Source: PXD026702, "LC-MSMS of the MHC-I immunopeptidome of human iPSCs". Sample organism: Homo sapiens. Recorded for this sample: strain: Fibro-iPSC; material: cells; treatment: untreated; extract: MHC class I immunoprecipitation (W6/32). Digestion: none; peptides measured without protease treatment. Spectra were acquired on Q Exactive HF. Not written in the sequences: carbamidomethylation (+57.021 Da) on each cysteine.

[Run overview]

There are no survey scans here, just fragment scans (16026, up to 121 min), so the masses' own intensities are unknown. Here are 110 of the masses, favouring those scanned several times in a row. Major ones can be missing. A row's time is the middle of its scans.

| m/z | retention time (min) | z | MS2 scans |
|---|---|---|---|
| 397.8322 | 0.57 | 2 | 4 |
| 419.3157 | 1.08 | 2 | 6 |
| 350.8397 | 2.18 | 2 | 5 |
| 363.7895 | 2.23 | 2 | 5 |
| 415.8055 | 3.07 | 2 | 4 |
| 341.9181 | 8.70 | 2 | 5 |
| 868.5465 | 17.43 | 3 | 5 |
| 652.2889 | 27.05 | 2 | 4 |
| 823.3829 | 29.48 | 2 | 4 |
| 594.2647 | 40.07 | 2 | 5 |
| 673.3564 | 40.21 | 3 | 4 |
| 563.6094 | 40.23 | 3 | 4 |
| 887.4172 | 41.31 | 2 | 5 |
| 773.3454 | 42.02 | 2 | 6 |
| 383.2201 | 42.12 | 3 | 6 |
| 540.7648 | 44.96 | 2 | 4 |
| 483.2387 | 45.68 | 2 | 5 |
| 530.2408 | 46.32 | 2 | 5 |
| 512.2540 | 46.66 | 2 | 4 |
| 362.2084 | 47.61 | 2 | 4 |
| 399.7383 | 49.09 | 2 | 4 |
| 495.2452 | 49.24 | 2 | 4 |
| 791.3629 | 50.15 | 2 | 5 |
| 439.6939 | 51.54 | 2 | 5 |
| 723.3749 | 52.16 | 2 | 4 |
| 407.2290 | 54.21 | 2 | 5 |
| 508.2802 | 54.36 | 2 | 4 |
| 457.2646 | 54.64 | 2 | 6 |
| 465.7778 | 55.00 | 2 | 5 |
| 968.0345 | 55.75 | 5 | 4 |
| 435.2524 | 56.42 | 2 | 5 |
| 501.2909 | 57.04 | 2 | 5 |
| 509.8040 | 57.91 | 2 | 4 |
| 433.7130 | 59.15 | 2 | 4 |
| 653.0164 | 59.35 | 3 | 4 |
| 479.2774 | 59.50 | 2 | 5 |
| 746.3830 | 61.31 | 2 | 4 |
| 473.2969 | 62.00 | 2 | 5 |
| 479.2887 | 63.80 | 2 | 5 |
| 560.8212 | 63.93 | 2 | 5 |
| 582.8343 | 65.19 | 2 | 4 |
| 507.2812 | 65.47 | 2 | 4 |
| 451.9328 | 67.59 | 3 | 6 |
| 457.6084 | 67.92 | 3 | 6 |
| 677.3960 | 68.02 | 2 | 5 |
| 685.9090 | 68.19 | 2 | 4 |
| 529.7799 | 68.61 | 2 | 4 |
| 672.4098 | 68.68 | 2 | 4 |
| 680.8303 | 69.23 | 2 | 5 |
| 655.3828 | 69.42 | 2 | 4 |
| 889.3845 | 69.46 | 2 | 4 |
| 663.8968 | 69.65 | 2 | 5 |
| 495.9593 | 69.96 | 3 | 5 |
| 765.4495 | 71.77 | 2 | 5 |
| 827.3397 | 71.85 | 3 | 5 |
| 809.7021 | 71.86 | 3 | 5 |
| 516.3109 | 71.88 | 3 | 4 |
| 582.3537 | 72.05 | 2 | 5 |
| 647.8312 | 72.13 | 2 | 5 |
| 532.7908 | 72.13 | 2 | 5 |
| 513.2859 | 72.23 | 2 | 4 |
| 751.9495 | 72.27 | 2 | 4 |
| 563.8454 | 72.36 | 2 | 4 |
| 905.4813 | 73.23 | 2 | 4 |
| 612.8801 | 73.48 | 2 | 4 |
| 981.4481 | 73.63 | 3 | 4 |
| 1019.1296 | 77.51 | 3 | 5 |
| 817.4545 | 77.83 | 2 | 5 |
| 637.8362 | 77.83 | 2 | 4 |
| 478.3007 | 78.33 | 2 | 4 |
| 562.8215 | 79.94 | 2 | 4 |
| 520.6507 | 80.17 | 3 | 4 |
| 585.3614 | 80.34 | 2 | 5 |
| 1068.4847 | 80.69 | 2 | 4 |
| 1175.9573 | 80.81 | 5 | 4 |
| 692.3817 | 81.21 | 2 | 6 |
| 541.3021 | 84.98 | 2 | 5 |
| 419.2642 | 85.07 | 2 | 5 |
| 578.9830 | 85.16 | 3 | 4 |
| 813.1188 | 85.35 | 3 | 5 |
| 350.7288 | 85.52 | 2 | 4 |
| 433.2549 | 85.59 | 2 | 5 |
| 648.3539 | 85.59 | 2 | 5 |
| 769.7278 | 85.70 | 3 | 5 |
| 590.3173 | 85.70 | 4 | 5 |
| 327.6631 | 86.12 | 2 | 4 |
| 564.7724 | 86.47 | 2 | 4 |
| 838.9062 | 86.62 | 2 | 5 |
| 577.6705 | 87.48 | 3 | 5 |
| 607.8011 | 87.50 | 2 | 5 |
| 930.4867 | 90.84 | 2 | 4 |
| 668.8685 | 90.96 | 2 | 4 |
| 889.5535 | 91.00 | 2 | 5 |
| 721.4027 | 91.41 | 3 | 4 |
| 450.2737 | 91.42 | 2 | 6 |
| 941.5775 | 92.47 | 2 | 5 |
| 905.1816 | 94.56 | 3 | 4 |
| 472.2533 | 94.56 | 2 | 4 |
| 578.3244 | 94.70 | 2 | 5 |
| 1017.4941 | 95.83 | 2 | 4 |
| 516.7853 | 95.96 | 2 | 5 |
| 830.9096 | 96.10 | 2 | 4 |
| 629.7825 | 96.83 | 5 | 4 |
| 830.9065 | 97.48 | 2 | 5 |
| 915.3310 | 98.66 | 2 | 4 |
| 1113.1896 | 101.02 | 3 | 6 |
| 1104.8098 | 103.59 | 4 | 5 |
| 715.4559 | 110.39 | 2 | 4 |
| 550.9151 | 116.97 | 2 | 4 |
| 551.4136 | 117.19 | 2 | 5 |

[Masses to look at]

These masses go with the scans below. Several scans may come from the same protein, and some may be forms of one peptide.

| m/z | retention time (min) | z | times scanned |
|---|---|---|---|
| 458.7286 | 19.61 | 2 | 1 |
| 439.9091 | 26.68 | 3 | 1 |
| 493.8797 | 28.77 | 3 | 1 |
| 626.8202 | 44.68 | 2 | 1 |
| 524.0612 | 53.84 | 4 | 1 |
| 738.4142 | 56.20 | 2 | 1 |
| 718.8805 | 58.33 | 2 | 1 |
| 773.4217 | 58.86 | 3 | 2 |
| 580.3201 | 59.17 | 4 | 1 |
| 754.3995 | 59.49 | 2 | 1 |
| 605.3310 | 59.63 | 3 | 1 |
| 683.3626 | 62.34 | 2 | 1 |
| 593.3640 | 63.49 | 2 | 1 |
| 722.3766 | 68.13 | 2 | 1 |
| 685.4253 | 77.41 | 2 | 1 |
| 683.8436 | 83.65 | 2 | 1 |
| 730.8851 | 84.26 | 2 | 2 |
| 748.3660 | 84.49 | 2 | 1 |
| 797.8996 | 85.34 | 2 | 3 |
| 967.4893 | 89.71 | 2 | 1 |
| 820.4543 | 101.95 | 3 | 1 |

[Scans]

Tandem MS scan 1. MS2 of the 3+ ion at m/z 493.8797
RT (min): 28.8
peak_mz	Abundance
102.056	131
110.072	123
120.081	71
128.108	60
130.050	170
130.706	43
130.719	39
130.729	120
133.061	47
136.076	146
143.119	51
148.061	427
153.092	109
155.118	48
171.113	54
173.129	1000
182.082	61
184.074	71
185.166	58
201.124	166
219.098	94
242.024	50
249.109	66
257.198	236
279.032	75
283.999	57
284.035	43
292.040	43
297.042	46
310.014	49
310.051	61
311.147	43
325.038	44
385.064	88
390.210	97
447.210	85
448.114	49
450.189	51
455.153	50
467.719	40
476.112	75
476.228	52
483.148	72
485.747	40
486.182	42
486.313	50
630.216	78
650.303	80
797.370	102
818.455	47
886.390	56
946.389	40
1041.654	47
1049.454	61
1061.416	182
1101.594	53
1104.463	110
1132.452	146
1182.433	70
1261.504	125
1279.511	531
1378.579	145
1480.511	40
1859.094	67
Marked peaks:
ion	m/z
immonium E	102.056
immonium H	110.072
immonium F	120.081
y1-H2O	130.050
y1	148.061
a2	173.129
b2	201.124
y2	219.098
y8++	467.719
DDDH internal	483.148
y6	650.303
y7	797.370
y9	1049.454
y11-H2O	1261.504
y11	1279.511
y12	1378.579
ID: TVDDDHFKSTDAE
ID confidence: 99%
Protein: Replication protein A 32 kDa subunit (RPA2, P15927)

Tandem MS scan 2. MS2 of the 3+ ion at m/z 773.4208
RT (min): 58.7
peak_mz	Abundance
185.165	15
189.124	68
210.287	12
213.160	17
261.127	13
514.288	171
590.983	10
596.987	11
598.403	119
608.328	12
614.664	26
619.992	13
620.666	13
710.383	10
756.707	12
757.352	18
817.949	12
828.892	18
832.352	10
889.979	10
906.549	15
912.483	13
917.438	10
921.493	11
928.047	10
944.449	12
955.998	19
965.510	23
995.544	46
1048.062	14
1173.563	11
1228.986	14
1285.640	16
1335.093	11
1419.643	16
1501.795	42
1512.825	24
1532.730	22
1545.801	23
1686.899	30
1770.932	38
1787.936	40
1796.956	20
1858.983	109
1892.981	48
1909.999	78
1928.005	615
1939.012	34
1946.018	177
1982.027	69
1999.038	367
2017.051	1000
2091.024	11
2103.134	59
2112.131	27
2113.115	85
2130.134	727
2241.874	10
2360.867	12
Marked peaks:
ion	m/z
VL-CO internal	185.165
y2	189.124
VL internal	213.160
b5	598.403
b8	906.549
b12	1512.825
b14	1686.899
b15-NH3	1770.932
b15	1787.936
b16	1858.983
b17-H2O	1928.005
b17	1946.018
b18-H2O	1999.038
b18	2017.051
b19-H2O	2112.131
b19-NH3	2113.115
b19	2130.134
ID: TKRVLPPNWKYESSTASALVA
ID confidence: 90%
Protein: Small ribosomal subunit protein uS15 (RPS13, P62277)

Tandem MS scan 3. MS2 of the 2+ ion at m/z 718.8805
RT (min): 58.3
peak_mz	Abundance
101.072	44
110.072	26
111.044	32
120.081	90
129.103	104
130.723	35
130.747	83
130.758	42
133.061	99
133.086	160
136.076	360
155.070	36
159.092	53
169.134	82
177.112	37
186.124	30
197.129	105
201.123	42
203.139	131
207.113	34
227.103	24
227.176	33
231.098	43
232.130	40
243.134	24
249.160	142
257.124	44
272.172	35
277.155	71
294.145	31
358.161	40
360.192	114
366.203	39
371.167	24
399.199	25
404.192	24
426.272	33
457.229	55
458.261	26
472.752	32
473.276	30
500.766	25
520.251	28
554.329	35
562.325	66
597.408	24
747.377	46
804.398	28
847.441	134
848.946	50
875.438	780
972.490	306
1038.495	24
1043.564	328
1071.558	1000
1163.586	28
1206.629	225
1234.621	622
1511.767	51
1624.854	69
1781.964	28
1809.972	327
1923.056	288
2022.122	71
Marked peaks:
ion	m/z
immonium Y	136.076
PV-CO internal	169.134
PV internal	197.129
y2	203.139
a2	207.113
YL-CO internal	249.160
GAGA internal	257.124
YL internal	277.155
PVY internal	360.192
y3	366.203
PVYL internal	473.276
b4	520.251
y5	562.325
b7	747.377
b8	804.398
a9	847.441
b9	875.438
b10	972.490
a11	1043.564
b11	1071.558
a12	1206.629
b12	1234.621
ID: YAERVGAGAPVYLA
ID confidence: 99%
Protein: Histone H2A.J (H2AJ, Q9BTM1) (or a close relative)

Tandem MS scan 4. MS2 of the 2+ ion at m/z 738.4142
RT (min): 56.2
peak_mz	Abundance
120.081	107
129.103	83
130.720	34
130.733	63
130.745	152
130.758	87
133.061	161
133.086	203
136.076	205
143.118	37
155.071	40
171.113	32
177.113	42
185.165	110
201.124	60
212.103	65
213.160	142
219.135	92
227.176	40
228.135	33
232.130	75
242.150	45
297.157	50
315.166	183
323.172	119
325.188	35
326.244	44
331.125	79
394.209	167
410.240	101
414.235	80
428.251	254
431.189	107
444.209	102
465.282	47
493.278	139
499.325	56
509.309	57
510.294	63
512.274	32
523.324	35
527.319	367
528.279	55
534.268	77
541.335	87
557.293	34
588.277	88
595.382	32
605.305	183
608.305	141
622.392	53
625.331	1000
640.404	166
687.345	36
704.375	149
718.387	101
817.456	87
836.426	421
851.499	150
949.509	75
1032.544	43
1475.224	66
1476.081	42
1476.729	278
Marked peaks:
ion	m/z
y1	133.061
AV-CO internal	143.118
AV internal	171.113
a2	185.165
PN internal	212.103
b2	213.160
QV internal	228.135
y2	232.130
PQA internal	297.157
VSQ internal	315.166
PPQ internal	323.172
LPN internal	325.188
PPQA internal	394.209
b4-H2O	410.240
VSQV internal	414.235
b4	428.251
PPQAV internal	493.278
a5	499.325
b5-H2O	509.309
b5-NH3	510.294
b5	527.319
y5	528.279
PNPPQ internal	534.268
PNPPQA internal	605.305
y6-NH3	608.305
b6-H2O	622.392
y6	625.331
b6	640.404
y8	836.426
b8	851.499
y9	949.509
ID: IVSQVLPNPPQAVN
ID confidence: 99%
Protein: Spindle and kinetochore-associated protein 3 (SKA3, Q8IX90)

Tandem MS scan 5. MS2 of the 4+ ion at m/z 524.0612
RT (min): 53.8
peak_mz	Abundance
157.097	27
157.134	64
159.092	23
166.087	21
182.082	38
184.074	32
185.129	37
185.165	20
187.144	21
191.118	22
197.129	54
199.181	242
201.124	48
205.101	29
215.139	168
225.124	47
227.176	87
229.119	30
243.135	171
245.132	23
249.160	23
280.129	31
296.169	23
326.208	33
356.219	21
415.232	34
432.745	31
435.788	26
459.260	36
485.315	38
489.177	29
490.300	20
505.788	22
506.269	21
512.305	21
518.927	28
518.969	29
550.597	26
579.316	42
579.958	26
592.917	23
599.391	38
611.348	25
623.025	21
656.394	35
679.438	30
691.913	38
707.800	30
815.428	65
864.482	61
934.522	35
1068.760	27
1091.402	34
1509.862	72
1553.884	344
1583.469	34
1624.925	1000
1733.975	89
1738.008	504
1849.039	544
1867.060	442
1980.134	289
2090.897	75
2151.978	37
Marked peaks:
ion	m/z
LA-CO internal	157.134
LA internal	185.129
a2	199.181
LE-CO internal	215.139
LE-H2O internal	225.124
b2	227.176
LE internal	243.135
b3	356.219
y8++	485.315
y5	599.391
y17+++	623.025
y11++	656.394
y12++	691.913
y14	1553.884
y15	1624.925
b16-H2O	1733.975
y16	1738.008
y17-H2O	1849.039
y17	1867.060
y18	1980.134
ID: ILELAGNAARDNKKTRIIP
ID confidence: 99%
Protein: Histone H2A.J (H2AJ, Q9BTM1) (or a close relative)

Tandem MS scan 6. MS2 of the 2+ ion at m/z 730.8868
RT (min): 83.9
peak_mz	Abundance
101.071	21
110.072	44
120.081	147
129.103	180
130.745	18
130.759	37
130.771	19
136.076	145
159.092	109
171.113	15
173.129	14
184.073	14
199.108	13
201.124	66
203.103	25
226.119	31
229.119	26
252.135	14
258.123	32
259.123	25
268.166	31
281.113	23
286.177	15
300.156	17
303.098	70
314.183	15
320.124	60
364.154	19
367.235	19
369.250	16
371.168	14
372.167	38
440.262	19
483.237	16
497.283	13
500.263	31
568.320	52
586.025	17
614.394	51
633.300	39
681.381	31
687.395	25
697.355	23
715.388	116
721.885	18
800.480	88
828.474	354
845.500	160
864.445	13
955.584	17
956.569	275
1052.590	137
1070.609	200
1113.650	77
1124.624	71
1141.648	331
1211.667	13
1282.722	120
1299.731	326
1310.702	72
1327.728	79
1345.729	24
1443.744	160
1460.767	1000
Marked peaks:
ion	m/z
immonium F	120.081
immonium W	159.092
KNA internal	314.183
y2	320.124
NAW internal	372.167
b4	440.262
b5	497.283
KNAW internal	500.263
b6	568.320
y5	633.300
a7	687.395
b7	715.388
parent-H2O++	721.885
a8	800.480
b8	828.474
b9	956.569
b10	1070.609
a11	1113.650
b11-NH3	1124.624
b11	1141.648
a12	1299.731
b12-NH3	1310.702
b12	1327.728
parent	1460.767
ID: [Acetyl]-AARVGAFLKNAWD
ID confidence: 99%
Protein: NADH dehydrogenase [ubiquinone] 1 alpha subcomplex subunit 3 (NDUFA3, O95167)

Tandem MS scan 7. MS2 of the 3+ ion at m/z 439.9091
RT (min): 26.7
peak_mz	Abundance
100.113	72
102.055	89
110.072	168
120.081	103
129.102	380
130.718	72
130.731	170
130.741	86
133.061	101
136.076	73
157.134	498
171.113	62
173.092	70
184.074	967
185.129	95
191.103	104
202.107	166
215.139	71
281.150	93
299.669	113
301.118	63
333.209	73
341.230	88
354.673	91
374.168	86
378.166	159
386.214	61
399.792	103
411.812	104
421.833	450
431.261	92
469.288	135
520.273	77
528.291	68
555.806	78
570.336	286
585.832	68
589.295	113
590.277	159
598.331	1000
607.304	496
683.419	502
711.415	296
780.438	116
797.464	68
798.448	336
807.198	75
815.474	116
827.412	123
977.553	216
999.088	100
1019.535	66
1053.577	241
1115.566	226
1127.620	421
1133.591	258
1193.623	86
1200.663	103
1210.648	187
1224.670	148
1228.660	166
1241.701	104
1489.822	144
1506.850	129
Marked peaks:
ion	m/z
immonium E	102.055
a2	157.134
y2-H2O	173.092
b2	185.129
y2	191.103
b5++	299.669
b3	341.230
y4-H2O	374.168
b4	469.288
y5	520.273
a5	570.336
y6-H2O	589.295
y6-NH3	590.277
b5	598.331
y6	607.304
a6	683.419
b6	711.415
b7-H2O	780.438
b7	798.448
b10	1127.620
y10	1133.591
a11	1200.663
b11-H2O	1210.648
b11	1228.660
ID: AIRQELSKSNTA
ID confidence: 99%
Protein: Protein enabled homolog (ENAH, Q8N8S7)

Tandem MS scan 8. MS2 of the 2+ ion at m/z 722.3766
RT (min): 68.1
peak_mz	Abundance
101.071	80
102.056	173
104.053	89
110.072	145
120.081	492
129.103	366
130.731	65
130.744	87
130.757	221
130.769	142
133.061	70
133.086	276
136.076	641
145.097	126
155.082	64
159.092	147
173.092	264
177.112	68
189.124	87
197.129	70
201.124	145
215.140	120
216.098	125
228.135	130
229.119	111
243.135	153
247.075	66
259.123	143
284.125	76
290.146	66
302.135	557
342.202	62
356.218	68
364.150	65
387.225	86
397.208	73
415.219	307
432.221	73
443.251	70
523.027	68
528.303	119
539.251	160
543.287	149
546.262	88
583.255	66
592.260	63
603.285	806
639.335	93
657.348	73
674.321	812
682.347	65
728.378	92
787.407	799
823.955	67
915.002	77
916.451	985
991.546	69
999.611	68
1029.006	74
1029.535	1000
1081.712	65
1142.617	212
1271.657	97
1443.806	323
Marked peaks:
ion	m/z
immonium E	102.056
a2	145.097
b2-H2O	155.082
b2	173.092
EI-CO internal	215.140
EI internal	243.135
b3-H2O	284.125
y2	290.146
b3	302.135
EIL internal	356.218
a4	387.225
b4-H2O	397.208
b4	415.219
y4	432.221
b5	528.303
y5	546.262
y6	603.285
b6-H2O	639.335
b6	657.348
y7	674.321
y8	787.407
y9	916.451
y10	1029.535
y11	1142.617
y12	1271.657
ID: TAEILELAGNAARD
ID confidence: 99%
Protein: Histone H2A.J (H2AJ, Q9BTM1) (or a close relative)

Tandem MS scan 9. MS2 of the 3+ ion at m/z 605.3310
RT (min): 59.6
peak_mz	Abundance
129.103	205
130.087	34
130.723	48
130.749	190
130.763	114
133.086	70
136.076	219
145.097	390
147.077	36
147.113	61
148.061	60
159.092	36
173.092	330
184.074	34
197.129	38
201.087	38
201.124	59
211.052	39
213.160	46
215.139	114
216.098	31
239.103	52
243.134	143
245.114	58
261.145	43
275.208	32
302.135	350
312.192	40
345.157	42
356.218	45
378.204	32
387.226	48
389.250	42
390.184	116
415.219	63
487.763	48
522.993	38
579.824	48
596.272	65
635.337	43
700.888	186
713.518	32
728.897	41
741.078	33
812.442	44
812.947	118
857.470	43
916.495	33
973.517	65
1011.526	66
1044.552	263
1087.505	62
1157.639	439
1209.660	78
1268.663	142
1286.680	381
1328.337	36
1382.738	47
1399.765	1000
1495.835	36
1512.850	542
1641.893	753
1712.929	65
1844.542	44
Compared with scan 8, this peptide measures about 370.23 Da heavier. Shared peaks include that scan's b2, b3 and b4. Moved by the same mass: scan 8's y5 to 916.495 (y8 here), y6 to 973.517 (y9 here), y7 to 1044.552 (y10 here), y8 to 1157.639 (y11 here), y9 to 1286.680 (y12 here).
Marked peaks:
ion	m/z
y1-H2O	129.103
y1-NH3	130.087
a2	145.097
y1	147.113
b2	173.092
AE internal	201.087
EI-CO internal	215.139
EI internal	243.134
y2	275.208
b3	302.135
EIL internal	356.218
a4	387.226
y3	389.250
b4	415.219
y12-NH3++	635.337
y15-H2O++	812.442
y8	916.495
y9	973.517
y10	1044.552
y11	1157.639
y12-H2O	1268.663
y12	1286.680
y13-NH3	1382.738
y13	1399.765
y14-NH3	1495.835
y14	1512.850
y15	1641.893
y16	1712.929
ID: TAEILELAGNAARDNKK
ID confidence: 99%
Protein: Histone H2A.J (H2AJ, Q9BTM1) (or a close relative)

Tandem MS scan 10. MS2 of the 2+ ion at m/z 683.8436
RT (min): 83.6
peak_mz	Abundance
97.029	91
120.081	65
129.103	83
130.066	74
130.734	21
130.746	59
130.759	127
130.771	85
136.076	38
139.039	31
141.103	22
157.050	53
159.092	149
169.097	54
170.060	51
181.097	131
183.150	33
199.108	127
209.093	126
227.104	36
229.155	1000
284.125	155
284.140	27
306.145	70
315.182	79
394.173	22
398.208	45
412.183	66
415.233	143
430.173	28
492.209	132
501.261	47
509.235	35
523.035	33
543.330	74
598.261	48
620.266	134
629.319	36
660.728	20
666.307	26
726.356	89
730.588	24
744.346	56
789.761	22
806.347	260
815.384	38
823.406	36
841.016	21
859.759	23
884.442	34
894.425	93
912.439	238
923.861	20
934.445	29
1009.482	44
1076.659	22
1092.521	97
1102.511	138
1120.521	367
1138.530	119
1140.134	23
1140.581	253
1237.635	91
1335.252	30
Marked peaks:
ion	m/z
PA-CO internal	141.103
immonium W	159.092
PA internal	169.097
a2	199.108
b2-H2O	209.093
b2	227.104
y2	229.155
PAD internal	284.125
WP internal	284.140
b3-H2O	306.145
WK internal	315.182
PADQ internal	412.183
y3	415.233
DQW internal	430.173
b5-H2O	492.209
WKW internal	501.261
PPADQ internal	509.235
y4	543.330
PADQW internal	598.261
b6-H2O	620.266
QWKW internal	629.319
PADQWK internal	726.356
b7-H2O	806.347
b8-H2O	934.445
b9-H2O	1120.521
b9	1138.530
y9	1140.581
y10	1237.635
ID: EPPADQWKWPI
ID confidence: 99%
Protein: NADH dehydrogenase [ubiquinone] 1 alpha subcomplex subunit 5 (NDUFA5, Q16718)

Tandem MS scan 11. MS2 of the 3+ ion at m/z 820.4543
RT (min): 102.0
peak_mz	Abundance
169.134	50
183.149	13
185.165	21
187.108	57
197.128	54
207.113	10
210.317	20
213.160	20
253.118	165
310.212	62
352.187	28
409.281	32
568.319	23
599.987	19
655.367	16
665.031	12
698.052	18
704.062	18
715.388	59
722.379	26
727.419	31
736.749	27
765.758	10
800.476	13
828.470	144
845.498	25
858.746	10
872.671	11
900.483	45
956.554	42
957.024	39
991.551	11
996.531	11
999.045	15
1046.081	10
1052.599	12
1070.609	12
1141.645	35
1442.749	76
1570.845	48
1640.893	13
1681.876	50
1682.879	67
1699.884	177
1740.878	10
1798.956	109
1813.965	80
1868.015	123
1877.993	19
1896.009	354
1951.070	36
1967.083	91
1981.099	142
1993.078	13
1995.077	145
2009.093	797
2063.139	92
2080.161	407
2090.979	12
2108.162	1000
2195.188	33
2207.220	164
Compared with scan 6, the neutral mass is about 998.58 Da heavier. Shared peaks include that scan's b6, b7, b8, b10 and b11.
Marked peaks:
ion	m/z
PV-CO internal	169.134
VL-CO internal	185.165
VS internal	187.108
PV internal	197.128
VL internal	213.160
y2	253.118
PVL internal	310.212
y3	352.187
PVLV internal	409.281
b6	568.319
b12-H2O++	655.367
b7	715.388
a8	800.476
b8	828.470
b18-NH3++	996.531
b10-H2O	1052.599
b10	1070.609
b11	1141.645
b13	1442.749
b14	1570.845
b15-H2O	1681.876
b15-H2O isotope	1682.879
b15	1699.884
a17	1868.015
b17-H2O	1877.993
b17	1896.009
a18	1981.099
b18	2009.093
a19	2080.161
b19	2108.162
b20	2207.220
ID: [Acetyl]-AARVGAFLKNAWDKEPVLVVSF
ID confidence: 99%
Protein: NADH dehydrogenase [ubiquinone] 1 alpha subcomplex subunit 3 (NDUFA3, O95167)

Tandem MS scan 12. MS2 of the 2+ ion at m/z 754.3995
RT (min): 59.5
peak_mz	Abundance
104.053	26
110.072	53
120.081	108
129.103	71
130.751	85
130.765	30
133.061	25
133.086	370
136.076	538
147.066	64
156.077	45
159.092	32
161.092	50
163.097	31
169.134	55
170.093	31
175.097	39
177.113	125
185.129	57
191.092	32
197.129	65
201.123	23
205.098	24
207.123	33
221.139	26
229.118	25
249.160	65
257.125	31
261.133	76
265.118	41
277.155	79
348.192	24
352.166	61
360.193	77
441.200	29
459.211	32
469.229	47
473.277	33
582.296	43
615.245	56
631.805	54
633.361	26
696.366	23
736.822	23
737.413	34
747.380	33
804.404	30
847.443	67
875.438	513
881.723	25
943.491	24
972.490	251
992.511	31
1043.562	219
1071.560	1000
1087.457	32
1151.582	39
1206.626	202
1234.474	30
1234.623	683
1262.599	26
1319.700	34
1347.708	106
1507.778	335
Relative to scan 3, this peptide measures about 71.04 Da heavier. Shared peaks include scan 3's b7, b8, b9, b10, b11 and b12. Shifted by that mass: that scan's y5 to 633.361 (y6 here).
Marked peaks:
ion	m/z
immonium Y	136.076
y2	161.092
PV-CO internal	169.134
LA internal	185.129
PV internal	197.129
YL-CO internal	249.160
GAGA internal	257.125
YL internal	277.155
YLA internal	348.192
PVY internal	360.193
PVYL internal	473.277
y6	633.361
b7	747.380
b8	804.404
a9	847.443
b9	875.438
b10	972.490
a11	1043.562
b11	1071.560
a12	1206.626
b12	1234.623
b13	1347.708
ID: YAERVGAGAPVYLAA
ID confidence: 99%
Protein: Histone H2A.J (H2AJ, Q9BTM1) (or a close relative)

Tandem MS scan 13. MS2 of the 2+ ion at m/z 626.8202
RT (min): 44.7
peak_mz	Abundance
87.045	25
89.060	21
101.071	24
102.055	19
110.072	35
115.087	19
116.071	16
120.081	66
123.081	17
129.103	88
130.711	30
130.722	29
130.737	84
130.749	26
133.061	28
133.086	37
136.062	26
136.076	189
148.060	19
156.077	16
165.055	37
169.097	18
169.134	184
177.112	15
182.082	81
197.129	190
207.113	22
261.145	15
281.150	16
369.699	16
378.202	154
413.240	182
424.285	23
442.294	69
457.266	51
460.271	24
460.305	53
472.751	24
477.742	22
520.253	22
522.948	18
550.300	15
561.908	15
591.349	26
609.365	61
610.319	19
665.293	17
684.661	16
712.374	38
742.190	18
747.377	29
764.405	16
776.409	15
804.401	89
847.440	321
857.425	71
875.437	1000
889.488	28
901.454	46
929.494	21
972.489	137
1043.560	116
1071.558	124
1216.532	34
Relative to scan 3, this peptide measures about 184.12 Da lighter. The peaks in common include scan 3's b4, b7, b8, b9, b10 and b11. Shifted by that mass: that scan's y3 to 182.082 (y1 here), y5 to 378.202 (y3 here).
Marked peaks:
ion	m/z
immonium E	102.055
immonium Y	136.076
AP internal	169.097
PV-CO internal	169.134
y1	182.082
PV internal	197.129
a2	207.113
y2	281.150
y3	378.202
b10-H2O++	477.742
b4	520.253
b7	747.377
a8	776.409
b8	804.401
a9	847.440
b9-H2O	857.425
b9	875.437
y9	889.488
b10	972.489
a11	1043.560
b11	1071.558
ID: YAERVGAGAPVY
ID confidence: 99%
Protein: Histone H2A.J (H2AJ, Q9BTM1) (or a close relative)

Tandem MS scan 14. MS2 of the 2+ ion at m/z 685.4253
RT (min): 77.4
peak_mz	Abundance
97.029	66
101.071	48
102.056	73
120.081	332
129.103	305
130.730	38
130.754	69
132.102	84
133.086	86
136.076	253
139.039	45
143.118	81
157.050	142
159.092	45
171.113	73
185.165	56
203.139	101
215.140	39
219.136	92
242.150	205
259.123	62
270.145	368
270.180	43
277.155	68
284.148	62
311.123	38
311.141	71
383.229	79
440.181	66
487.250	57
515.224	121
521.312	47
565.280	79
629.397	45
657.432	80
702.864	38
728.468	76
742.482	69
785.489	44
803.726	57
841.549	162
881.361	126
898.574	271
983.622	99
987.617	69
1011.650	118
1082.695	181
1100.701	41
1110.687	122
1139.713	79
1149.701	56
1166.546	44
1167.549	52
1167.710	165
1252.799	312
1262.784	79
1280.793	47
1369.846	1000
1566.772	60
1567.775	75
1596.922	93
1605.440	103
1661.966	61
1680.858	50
Marked peaks:
ion	m/z
y2	203.139
a3	242.150
b3	270.145
GVL internal	270.180
b4	383.229
y10	987.617
y11-H2O	1082.695
y11	1100.701
b11	1110.687
a12	1139.713
b12-H2O	1149.701
b12	1167.710
a13	1252.799
b13-H2O	1262.784
b13	1280.793
parent	1369.846
ID: [Acetyl]-AGVLKKTTGLVGLA
ID confidence: 90%
Protein: NADH dehydrogenase [ubiquinone] 1 alpha subcomplex subunit 5 (NDUFA5, Q16718)

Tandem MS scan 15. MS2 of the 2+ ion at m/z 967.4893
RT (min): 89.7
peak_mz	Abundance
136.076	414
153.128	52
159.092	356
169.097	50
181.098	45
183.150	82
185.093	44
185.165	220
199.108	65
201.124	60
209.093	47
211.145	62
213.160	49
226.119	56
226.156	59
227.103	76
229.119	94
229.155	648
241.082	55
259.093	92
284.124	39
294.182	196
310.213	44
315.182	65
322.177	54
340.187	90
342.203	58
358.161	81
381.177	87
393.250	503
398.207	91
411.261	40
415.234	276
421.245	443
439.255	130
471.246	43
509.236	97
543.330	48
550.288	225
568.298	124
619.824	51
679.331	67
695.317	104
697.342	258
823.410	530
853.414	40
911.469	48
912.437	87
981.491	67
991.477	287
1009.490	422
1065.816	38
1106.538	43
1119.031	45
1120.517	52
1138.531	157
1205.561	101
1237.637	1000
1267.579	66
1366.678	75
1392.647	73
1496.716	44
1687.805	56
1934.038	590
Relative to scan 10, this peptide measures about 567.29 Da heavier. Recurring here: scan 10's b2, y2, y3, y4 and y10.
Marked peaks:
ion	m/z
immonium W	159.092
PA internal	169.097
LV-CO internal	185.165
a2	199.108
VE-CO internal	201.124
b2-H2O	209.093
y2-H2O	211.145
LV internal	213.160
b2	227.103
VE internal	229.119
y2	229.155
EE-H2O internal	241.082
EE internal	259.093
PAD internal	284.124
PLV internal	310.213
WK internal	315.182
b3-H2O	322.177
b3	340.187
LVE internal	342.203
VEE internal	358.161
PPAD internal	381.177
a4	411.261
y3	415.234
b4-H2O	421.245
b4	439.255
LVEE internal	471.246
PPADQ internal	509.236
y4	543.330
b5-H2O	550.288
b5	568.298
b6-H2O	679.331
PPADQW internal	695.317
b6	697.342
b14++	853.414
b11	1205.561
y10	1237.637
y11	1366.678
b14-H2O	1687.805
ID: EPLVEEPPADQWKWPI
ID confidence: 99%
Protein: NADH dehydrogenase [ubiquinone] 1 alpha subcomplex subunit 5 (NDUFA5, Q16718)

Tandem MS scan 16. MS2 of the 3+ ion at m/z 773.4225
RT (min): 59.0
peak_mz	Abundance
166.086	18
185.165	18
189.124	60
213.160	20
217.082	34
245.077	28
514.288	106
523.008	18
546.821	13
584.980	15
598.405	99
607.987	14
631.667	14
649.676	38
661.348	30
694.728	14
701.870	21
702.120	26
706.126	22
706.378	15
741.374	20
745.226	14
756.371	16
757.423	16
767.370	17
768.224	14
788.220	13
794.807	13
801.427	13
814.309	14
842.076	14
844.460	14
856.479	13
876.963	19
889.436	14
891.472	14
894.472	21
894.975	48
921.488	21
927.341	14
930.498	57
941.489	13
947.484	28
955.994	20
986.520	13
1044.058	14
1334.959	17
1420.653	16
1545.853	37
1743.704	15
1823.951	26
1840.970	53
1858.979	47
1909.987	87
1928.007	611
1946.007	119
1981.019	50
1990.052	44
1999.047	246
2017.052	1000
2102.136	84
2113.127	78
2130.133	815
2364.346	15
The same precursor as scan 2 and at about the same time. The peaks in common include that scan's b5, b16, b17, b18, b19 and y2.
Marked peaks:
ion	m/z
VL-CO internal	185.165
y2	189.124
VL internal	213.160
ES internal	217.082
b9++	546.821
b5	598.405
b15++	894.472
b16-NH3++	921.488
b16-H2O	1840.970
b16	1858.979
b17-H2O	1928.007
b17	1946.007
b18-H2O	1999.047
b18	2017.052
a19	2102.136
b19-NH3	2113.127
b19	2130.133
ID: TKRVLPPNWKYESSTASALVA
ID confidence: 90%
Protein: Small ribosomal subunit protein uS15 (RPS13, P62277)

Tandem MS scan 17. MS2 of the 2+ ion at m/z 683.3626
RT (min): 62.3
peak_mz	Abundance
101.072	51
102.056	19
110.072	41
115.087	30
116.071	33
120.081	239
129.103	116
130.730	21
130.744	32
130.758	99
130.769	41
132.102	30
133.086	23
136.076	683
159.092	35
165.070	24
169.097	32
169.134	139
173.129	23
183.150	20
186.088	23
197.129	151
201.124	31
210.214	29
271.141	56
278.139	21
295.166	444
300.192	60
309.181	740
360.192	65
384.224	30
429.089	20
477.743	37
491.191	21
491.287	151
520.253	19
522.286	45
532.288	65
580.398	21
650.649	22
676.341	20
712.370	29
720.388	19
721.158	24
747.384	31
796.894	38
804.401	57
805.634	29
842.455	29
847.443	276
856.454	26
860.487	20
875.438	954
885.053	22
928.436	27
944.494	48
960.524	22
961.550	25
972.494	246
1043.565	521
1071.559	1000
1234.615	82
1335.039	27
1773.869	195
Relative to scan 3, the neutral mass is about 71.04 Da lighter. The peaks in common include that scan's b4, b7, b8, b9, b10, b11 and b12. Shifted by that mass: that scan's y2 to 132.102 (y1 here), y3 to 295.166 (y2 here), y5 to 491.287 (y4 here).
Marked peaks:
ion	m/z
immonium E	102.056
y1	132.102
immonium Y	136.076
AP internal	169.097
PV-CO internal	169.134
GAG internal	186.088
PV internal	197.129
y2	295.166
PVY internal	360.192
b10-H2O++	477.743
y4	491.287
b4	520.253
b6	676.341
b7	747.384
b8	804.401
a9	847.443
b9	875.438
a10	944.494
b10	972.494
a11	1043.565
b11	1071.559
b12	1234.615
ID: YAERVGAGAPVYL
ID confidence: 99%
Protein: Histone H2A.J (H2AJ, Q9BTM1) (or a close relative)

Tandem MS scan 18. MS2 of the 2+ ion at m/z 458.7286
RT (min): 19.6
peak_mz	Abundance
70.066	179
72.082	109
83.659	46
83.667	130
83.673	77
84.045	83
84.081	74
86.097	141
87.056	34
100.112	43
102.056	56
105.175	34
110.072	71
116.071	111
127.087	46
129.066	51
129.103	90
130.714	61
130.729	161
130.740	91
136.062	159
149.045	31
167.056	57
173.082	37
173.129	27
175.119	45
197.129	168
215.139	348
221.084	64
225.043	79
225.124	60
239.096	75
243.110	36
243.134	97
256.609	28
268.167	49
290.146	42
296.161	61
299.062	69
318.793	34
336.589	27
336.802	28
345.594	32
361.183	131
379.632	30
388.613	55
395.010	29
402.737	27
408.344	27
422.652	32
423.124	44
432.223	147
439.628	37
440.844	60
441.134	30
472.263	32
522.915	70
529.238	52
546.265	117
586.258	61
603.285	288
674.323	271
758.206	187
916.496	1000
Against scan 8, this peptide measures about 527.30 Da lighter. The peaks in common include scan 8's y2, y4, y5, y6 and y7.
Marked peaks:
ion	m/z
immonium E-H2O	84.045
immonium L/I	86.097
immonium N	87.056
a1	102.056
a2	215.139
b2-H2O	225.124
AGN internal	243.110
b2	243.134
y2	290.146
b3-H2O	296.161
y3	361.183
y4	432.223
y5-NH3	529.238
y5	546.265
y6-NH3	586.258
y6	603.285
y7	674.323
ID: ELAGNAARD
ID confidence: 99%
Protein: Histone H2A.J (H2AJ, Q9BTM1) (or a close relative)

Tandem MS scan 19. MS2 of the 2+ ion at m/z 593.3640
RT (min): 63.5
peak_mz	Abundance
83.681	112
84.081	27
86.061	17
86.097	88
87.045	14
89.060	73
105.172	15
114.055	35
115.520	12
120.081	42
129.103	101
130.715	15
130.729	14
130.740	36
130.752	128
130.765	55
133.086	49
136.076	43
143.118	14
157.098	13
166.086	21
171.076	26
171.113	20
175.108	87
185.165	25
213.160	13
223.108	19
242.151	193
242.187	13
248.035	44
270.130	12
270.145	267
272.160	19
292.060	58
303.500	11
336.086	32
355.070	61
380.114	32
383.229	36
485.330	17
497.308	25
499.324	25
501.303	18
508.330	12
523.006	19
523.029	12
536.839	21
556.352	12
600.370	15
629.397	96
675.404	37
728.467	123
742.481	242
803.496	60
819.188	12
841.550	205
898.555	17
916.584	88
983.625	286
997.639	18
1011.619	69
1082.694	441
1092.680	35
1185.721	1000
Against scan 14, the neutral mass is about 184.12 Da lighter. Shared peaks include that scan's b3 and b4. Shifted by that mass: that scan's y10 to 803.496 (y8 here), y11 to 916.584 (y9 here).
Marked peaks:
ion	m/z
immonium K-NH3	84.081
a1	86.061
immonium L/I	86.097
b1	114.055
y2-H2O	157.098
b2	171.076
y2	175.108
a3	242.151
b3	270.145
TGL internal	272.160
b4	383.229
b10-H2O++	497.308
y10-H2O++	499.324
y10++	508.330
y11++	536.839
y7	675.404
y8	803.496
y9	916.584
a10	983.625
y10-H2O	997.639
b10	1011.619
b11-H2O	1092.680
parent	1185.721
ID: [Acetyl]-AGVLKKTTGLVG
ID confidence: 99%
Protein: NADH dehydrogenase [ubiquinone] 1 alpha subcomplex subunit 5 (NDUFA5, Q16718)

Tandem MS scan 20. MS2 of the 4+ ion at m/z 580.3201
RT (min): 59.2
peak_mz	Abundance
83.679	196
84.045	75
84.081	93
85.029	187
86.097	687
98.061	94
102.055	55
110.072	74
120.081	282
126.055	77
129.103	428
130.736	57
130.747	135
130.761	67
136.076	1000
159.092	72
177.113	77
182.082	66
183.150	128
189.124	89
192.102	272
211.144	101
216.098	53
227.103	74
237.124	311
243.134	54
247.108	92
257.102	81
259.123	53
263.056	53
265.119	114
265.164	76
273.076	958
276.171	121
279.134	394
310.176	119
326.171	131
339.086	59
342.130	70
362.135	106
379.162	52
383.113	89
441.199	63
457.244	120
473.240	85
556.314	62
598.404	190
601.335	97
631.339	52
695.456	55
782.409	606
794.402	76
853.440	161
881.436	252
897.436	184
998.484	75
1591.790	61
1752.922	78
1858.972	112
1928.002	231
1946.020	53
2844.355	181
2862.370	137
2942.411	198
Same neutral mass as scan 16, at another charge and at about the same time. The peaks in common include scan 16's b5, b16, b17 and y2.
Marked peaks:
ion	m/z
immonium E-H2O	84.045
immonium K-NH3	84.081
immonium L/I	86.097
immonium E	102.055
immonium Y	136.076
immonium W	159.092
y2	189.124
b5	598.404
b6	695.456
b16	1858.972
b17-H2O	1928.002
b17	1946.020
ID: TKRVLPPNWKYESSTASALVA
ID confidence: 90%
Protein: Small ribosomal subunit protein uS15 (RPS13, P62277)

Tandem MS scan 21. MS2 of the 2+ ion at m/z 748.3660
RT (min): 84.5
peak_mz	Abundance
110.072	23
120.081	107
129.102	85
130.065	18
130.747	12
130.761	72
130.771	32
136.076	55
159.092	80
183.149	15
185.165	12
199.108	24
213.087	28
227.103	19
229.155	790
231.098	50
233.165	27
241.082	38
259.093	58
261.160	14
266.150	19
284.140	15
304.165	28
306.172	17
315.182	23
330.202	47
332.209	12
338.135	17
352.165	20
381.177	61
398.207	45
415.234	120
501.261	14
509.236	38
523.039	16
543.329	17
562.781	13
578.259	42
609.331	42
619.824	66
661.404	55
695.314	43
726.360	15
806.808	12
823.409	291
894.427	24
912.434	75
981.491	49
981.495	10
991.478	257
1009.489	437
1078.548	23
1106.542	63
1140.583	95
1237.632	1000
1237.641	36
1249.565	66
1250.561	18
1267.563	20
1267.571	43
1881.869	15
Compared with scan 10, the neutral mass is about 129.04 Da heavier. Recurring here: that scan's y2, y3, y4, y9 and y10. Shifted by that mass: scan 10's b9 to 1267.571 (b10 here).
Marked peaks:
ion	m/z
immonium W	159.092
EP-CO internal	199.108
EP internal	227.103
y2	229.155
a2	231.098
b2-H2O	241.082
b2	259.093
PPA internal	266.150
WP internal	284.140
WK internal	315.182
b3-H2O	338.135
PPAD internal	381.177
y3	415.234
WKW internal	501.261
PPADQ internal	509.236
y4	543.329
PPADQW internal	695.314
PADQWK internal	726.360
y9	1140.583
y10	1237.632
b10-H2O	1249.565
b10-H2O isotope	1250.561
b10	1267.571
ID: EEPPADQWKWPI
ID confidence: 90%
Protein: NADH dehydrogenase [ubiquinone] 1 alpha subcomplex subunit 5 (NDUFA5, Q16718)

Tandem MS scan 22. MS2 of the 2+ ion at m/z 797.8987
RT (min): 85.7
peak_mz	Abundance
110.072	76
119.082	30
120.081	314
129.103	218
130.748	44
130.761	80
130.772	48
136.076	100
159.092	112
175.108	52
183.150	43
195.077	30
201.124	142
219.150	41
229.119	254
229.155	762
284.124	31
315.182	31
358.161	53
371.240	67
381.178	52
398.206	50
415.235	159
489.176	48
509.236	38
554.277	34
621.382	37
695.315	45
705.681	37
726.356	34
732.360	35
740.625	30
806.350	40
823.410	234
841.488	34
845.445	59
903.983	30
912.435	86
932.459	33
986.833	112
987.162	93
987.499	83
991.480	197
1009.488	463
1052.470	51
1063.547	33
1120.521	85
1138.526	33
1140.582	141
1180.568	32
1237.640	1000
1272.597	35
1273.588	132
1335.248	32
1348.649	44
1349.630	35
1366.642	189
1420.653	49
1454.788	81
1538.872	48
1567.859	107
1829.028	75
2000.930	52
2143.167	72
Relative to scan 21, the neutral mass is about 99.07 Da heavier. Recurring here: that scan's y2, y3, y9 and y10. Moved by the same mass: that scan's b2 to 358.161 (b3 here), b10 to 1366.642 (b11 here).
Marked peaks:
ion	m/z
immonium W	159.092
a2	201.124
b2	229.119
y2	229.155
PAD internal	284.124
WK internal	315.182
b3	358.161
PPAD internal	381.178
y3	415.235
PPADQ internal	509.236
PPADQW internal	695.315
PADQWK internal	726.356
b12++	732.360
b9	1052.470
y9	1140.582
b10	1180.568
y10	1237.640
b11-H2O	1348.649
b11-NH3	1349.630
b11	1366.642
ID: VEEPPADQWKWPI
ID confidence: 99%
Protein: NADH dehydrogenase [ubiquinone] 1 alpha subcomplex subunit 5 (NDUFA5, Q16718)

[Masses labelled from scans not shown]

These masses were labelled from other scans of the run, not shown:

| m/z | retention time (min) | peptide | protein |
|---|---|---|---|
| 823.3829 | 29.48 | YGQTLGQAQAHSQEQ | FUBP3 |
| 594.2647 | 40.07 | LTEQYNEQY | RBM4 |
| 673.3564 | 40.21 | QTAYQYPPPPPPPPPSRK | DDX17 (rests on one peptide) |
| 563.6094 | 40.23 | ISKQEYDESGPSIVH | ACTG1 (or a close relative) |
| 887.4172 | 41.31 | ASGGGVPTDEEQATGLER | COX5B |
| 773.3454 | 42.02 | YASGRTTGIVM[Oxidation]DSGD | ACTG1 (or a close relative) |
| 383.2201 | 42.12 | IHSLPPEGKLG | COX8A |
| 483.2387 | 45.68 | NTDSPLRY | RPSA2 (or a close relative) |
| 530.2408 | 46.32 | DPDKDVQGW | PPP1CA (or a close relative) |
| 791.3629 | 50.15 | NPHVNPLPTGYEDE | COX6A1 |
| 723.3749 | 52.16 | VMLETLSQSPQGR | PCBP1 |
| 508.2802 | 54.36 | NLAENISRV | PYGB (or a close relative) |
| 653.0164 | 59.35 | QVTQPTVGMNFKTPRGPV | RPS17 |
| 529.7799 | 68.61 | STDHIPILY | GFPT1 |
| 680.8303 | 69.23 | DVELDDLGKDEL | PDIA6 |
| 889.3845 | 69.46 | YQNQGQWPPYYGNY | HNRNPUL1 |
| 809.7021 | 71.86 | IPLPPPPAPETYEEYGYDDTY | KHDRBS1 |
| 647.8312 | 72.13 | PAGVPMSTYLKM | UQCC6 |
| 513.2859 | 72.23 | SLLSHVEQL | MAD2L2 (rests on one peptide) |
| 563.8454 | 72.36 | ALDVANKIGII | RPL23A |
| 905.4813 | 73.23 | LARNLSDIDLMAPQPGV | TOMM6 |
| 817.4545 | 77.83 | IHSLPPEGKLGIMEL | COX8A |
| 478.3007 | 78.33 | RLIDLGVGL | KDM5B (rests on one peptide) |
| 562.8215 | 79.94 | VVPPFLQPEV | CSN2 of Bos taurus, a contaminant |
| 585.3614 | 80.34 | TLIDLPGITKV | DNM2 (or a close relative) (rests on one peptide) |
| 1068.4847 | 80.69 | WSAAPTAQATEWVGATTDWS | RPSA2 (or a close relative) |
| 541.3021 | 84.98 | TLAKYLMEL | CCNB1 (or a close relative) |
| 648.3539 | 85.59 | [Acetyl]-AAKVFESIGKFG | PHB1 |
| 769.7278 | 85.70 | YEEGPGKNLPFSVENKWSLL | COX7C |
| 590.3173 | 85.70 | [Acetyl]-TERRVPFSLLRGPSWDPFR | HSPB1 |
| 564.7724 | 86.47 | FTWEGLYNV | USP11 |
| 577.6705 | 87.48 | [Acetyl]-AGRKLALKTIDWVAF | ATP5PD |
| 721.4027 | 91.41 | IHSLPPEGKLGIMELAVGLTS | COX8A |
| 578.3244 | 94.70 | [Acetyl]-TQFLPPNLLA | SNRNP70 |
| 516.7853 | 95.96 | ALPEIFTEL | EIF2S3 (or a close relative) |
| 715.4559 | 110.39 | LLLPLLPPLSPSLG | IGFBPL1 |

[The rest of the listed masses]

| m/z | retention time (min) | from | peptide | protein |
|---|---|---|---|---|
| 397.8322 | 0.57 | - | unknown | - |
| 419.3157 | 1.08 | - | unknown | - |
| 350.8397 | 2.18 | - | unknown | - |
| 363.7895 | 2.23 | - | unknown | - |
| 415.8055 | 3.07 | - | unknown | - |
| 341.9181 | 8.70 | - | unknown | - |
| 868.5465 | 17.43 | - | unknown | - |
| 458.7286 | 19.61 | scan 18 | ELAGNAARD | H2AJ (or a close relative) |
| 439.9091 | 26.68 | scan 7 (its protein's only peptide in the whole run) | AIRQELSKSNTA | ENAH (rests on one peptide) |
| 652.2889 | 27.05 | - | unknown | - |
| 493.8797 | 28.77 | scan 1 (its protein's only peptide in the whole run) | TVDDDHFKSTDAE | RPA2 (rests on one peptide) |
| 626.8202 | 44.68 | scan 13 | YAERVGAGAPVY | H2AJ (or a close relative) |
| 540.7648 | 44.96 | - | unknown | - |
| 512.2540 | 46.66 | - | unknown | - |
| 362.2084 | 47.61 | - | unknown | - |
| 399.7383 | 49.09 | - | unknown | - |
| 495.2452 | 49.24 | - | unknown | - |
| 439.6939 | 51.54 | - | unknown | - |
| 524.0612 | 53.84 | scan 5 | ILELAGNAARDNKKTRIIP | H2AJ (or a close relative) |
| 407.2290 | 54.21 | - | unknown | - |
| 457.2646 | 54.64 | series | likely an ethoxylated polymer, in a series with steps of C2H4O | - |
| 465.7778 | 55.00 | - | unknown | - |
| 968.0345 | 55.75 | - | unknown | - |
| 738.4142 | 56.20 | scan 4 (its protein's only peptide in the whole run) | IVSQVLPNPPQAVN | SKA3 (rests on one peptide) |
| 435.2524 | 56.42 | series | likely an ethoxylated polymer, in a series with steps of C2H4O | - |
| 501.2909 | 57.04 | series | likely an ethoxylated polymer, in a series with steps of C2H4O | - |
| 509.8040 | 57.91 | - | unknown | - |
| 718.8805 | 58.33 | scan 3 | YAERVGAGAPVYLA | H2AJ (or a close relative) |
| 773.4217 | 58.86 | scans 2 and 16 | TKRVLPPNWKYESSTASALVA | RPS13 |
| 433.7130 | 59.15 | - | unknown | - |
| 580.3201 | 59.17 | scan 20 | TKRVLPPNWKYESSTASALVA | RPS13 |
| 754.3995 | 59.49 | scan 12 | YAERVGAGAPVYLAA | H2AJ (or a close relative) |
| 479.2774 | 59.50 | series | likely an ethoxylated polymer, in a series with steps of C2H4O | - |
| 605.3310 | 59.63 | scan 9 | TAEILELAGNAARDNKK | H2AJ (or a close relative) |
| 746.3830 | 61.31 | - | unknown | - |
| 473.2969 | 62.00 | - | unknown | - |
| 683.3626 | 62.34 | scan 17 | YAERVGAGAPVYL | H2AJ (or a close relative) |
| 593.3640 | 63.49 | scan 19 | [Acetyl]-AGVLKKTTGLVG | NDUFA5 |
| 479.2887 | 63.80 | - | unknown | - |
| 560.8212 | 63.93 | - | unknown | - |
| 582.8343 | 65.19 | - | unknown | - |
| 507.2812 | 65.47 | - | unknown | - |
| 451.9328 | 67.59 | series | likely an ethoxylated polymer, in a series with steps of C2H4O | - |
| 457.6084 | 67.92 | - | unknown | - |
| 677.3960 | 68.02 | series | likely an ethoxylated polymer, in a series with steps of C2H4O | - |
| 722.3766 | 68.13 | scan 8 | TAEILELAGNAARD | H2AJ (or a close relative) |
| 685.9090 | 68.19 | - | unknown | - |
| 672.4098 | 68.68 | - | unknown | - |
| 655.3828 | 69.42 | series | likely an ethoxylated polymer, in a series with steps of C2H4O | - |
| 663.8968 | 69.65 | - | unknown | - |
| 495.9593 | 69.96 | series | likely an ethoxylated polymer, in a series with steps of C2H4O | - |
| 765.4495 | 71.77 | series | likely an ethoxylated polymer, in a series with steps of C2H4O | - |
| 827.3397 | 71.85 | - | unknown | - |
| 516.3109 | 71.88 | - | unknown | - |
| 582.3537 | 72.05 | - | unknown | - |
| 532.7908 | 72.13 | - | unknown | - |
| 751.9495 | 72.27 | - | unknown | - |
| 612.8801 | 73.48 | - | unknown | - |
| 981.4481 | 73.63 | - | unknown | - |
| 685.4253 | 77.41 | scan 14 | [Acetyl]-AGVLKKTTGLVGLA | NDUFA5 |
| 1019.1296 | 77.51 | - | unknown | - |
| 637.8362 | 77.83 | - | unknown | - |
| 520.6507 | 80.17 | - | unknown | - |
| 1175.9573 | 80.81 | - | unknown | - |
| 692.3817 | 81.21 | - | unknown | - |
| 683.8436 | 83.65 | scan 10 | EPPADQWKWPI | NDUFA5 |
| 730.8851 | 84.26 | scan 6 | [Acetyl]-AARVGAFLKNAWD | NDUFA3 |
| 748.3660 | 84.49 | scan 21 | EEPPADQWKWPI | NDUFA5 |
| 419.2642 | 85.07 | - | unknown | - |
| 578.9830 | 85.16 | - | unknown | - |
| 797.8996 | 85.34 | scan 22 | VEEPPADQWKWPI | NDUFA5 |
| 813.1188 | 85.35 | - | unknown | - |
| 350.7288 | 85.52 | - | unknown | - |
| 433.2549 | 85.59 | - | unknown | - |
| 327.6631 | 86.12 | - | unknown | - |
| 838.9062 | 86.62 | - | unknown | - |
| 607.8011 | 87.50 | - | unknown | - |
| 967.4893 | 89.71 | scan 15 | EPLVEEPPADQWKWPI | NDUFA5 |
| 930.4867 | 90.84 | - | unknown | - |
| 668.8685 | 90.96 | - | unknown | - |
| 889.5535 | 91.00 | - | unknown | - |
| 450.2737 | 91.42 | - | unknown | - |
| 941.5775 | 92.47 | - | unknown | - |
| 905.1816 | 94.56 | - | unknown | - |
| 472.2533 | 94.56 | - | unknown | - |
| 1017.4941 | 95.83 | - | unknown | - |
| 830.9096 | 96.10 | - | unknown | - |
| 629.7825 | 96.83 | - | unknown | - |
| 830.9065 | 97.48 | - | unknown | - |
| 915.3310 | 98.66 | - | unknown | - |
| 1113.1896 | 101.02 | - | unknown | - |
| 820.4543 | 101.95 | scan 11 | [Acetyl]-AARVGAFLKNAWDKEPVLVVSF | NDUFA3 |
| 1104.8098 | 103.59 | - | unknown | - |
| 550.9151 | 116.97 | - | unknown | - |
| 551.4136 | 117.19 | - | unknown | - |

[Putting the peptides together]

- Scans 3, 5, 8, 9, 12, 13, 17 and 18: 8 peptides of Histone H2A.J (H2AJ, Q9BTM1). These scans cover residues 40-54 and 60-81 of its 129 residues. Each could also come from a close relative.
- Scans 6 and 11: 2 peptides of NADH dehydrogenase [ubiquinone] 1 alpha subcomplex subunit 3 (NDUFA3, O95167). These scans cover residues 2-23 of its 84 residues.
- Scans 10, 14, 15, 19, 21 and 22: 6 peptides of NADH dehydrogenase [ubiquinone] 1 alpha subcomplex subunit 5 (NDUFA5, Q16718). These scans cover residues 2-15 and 101-116 of its 116 residues.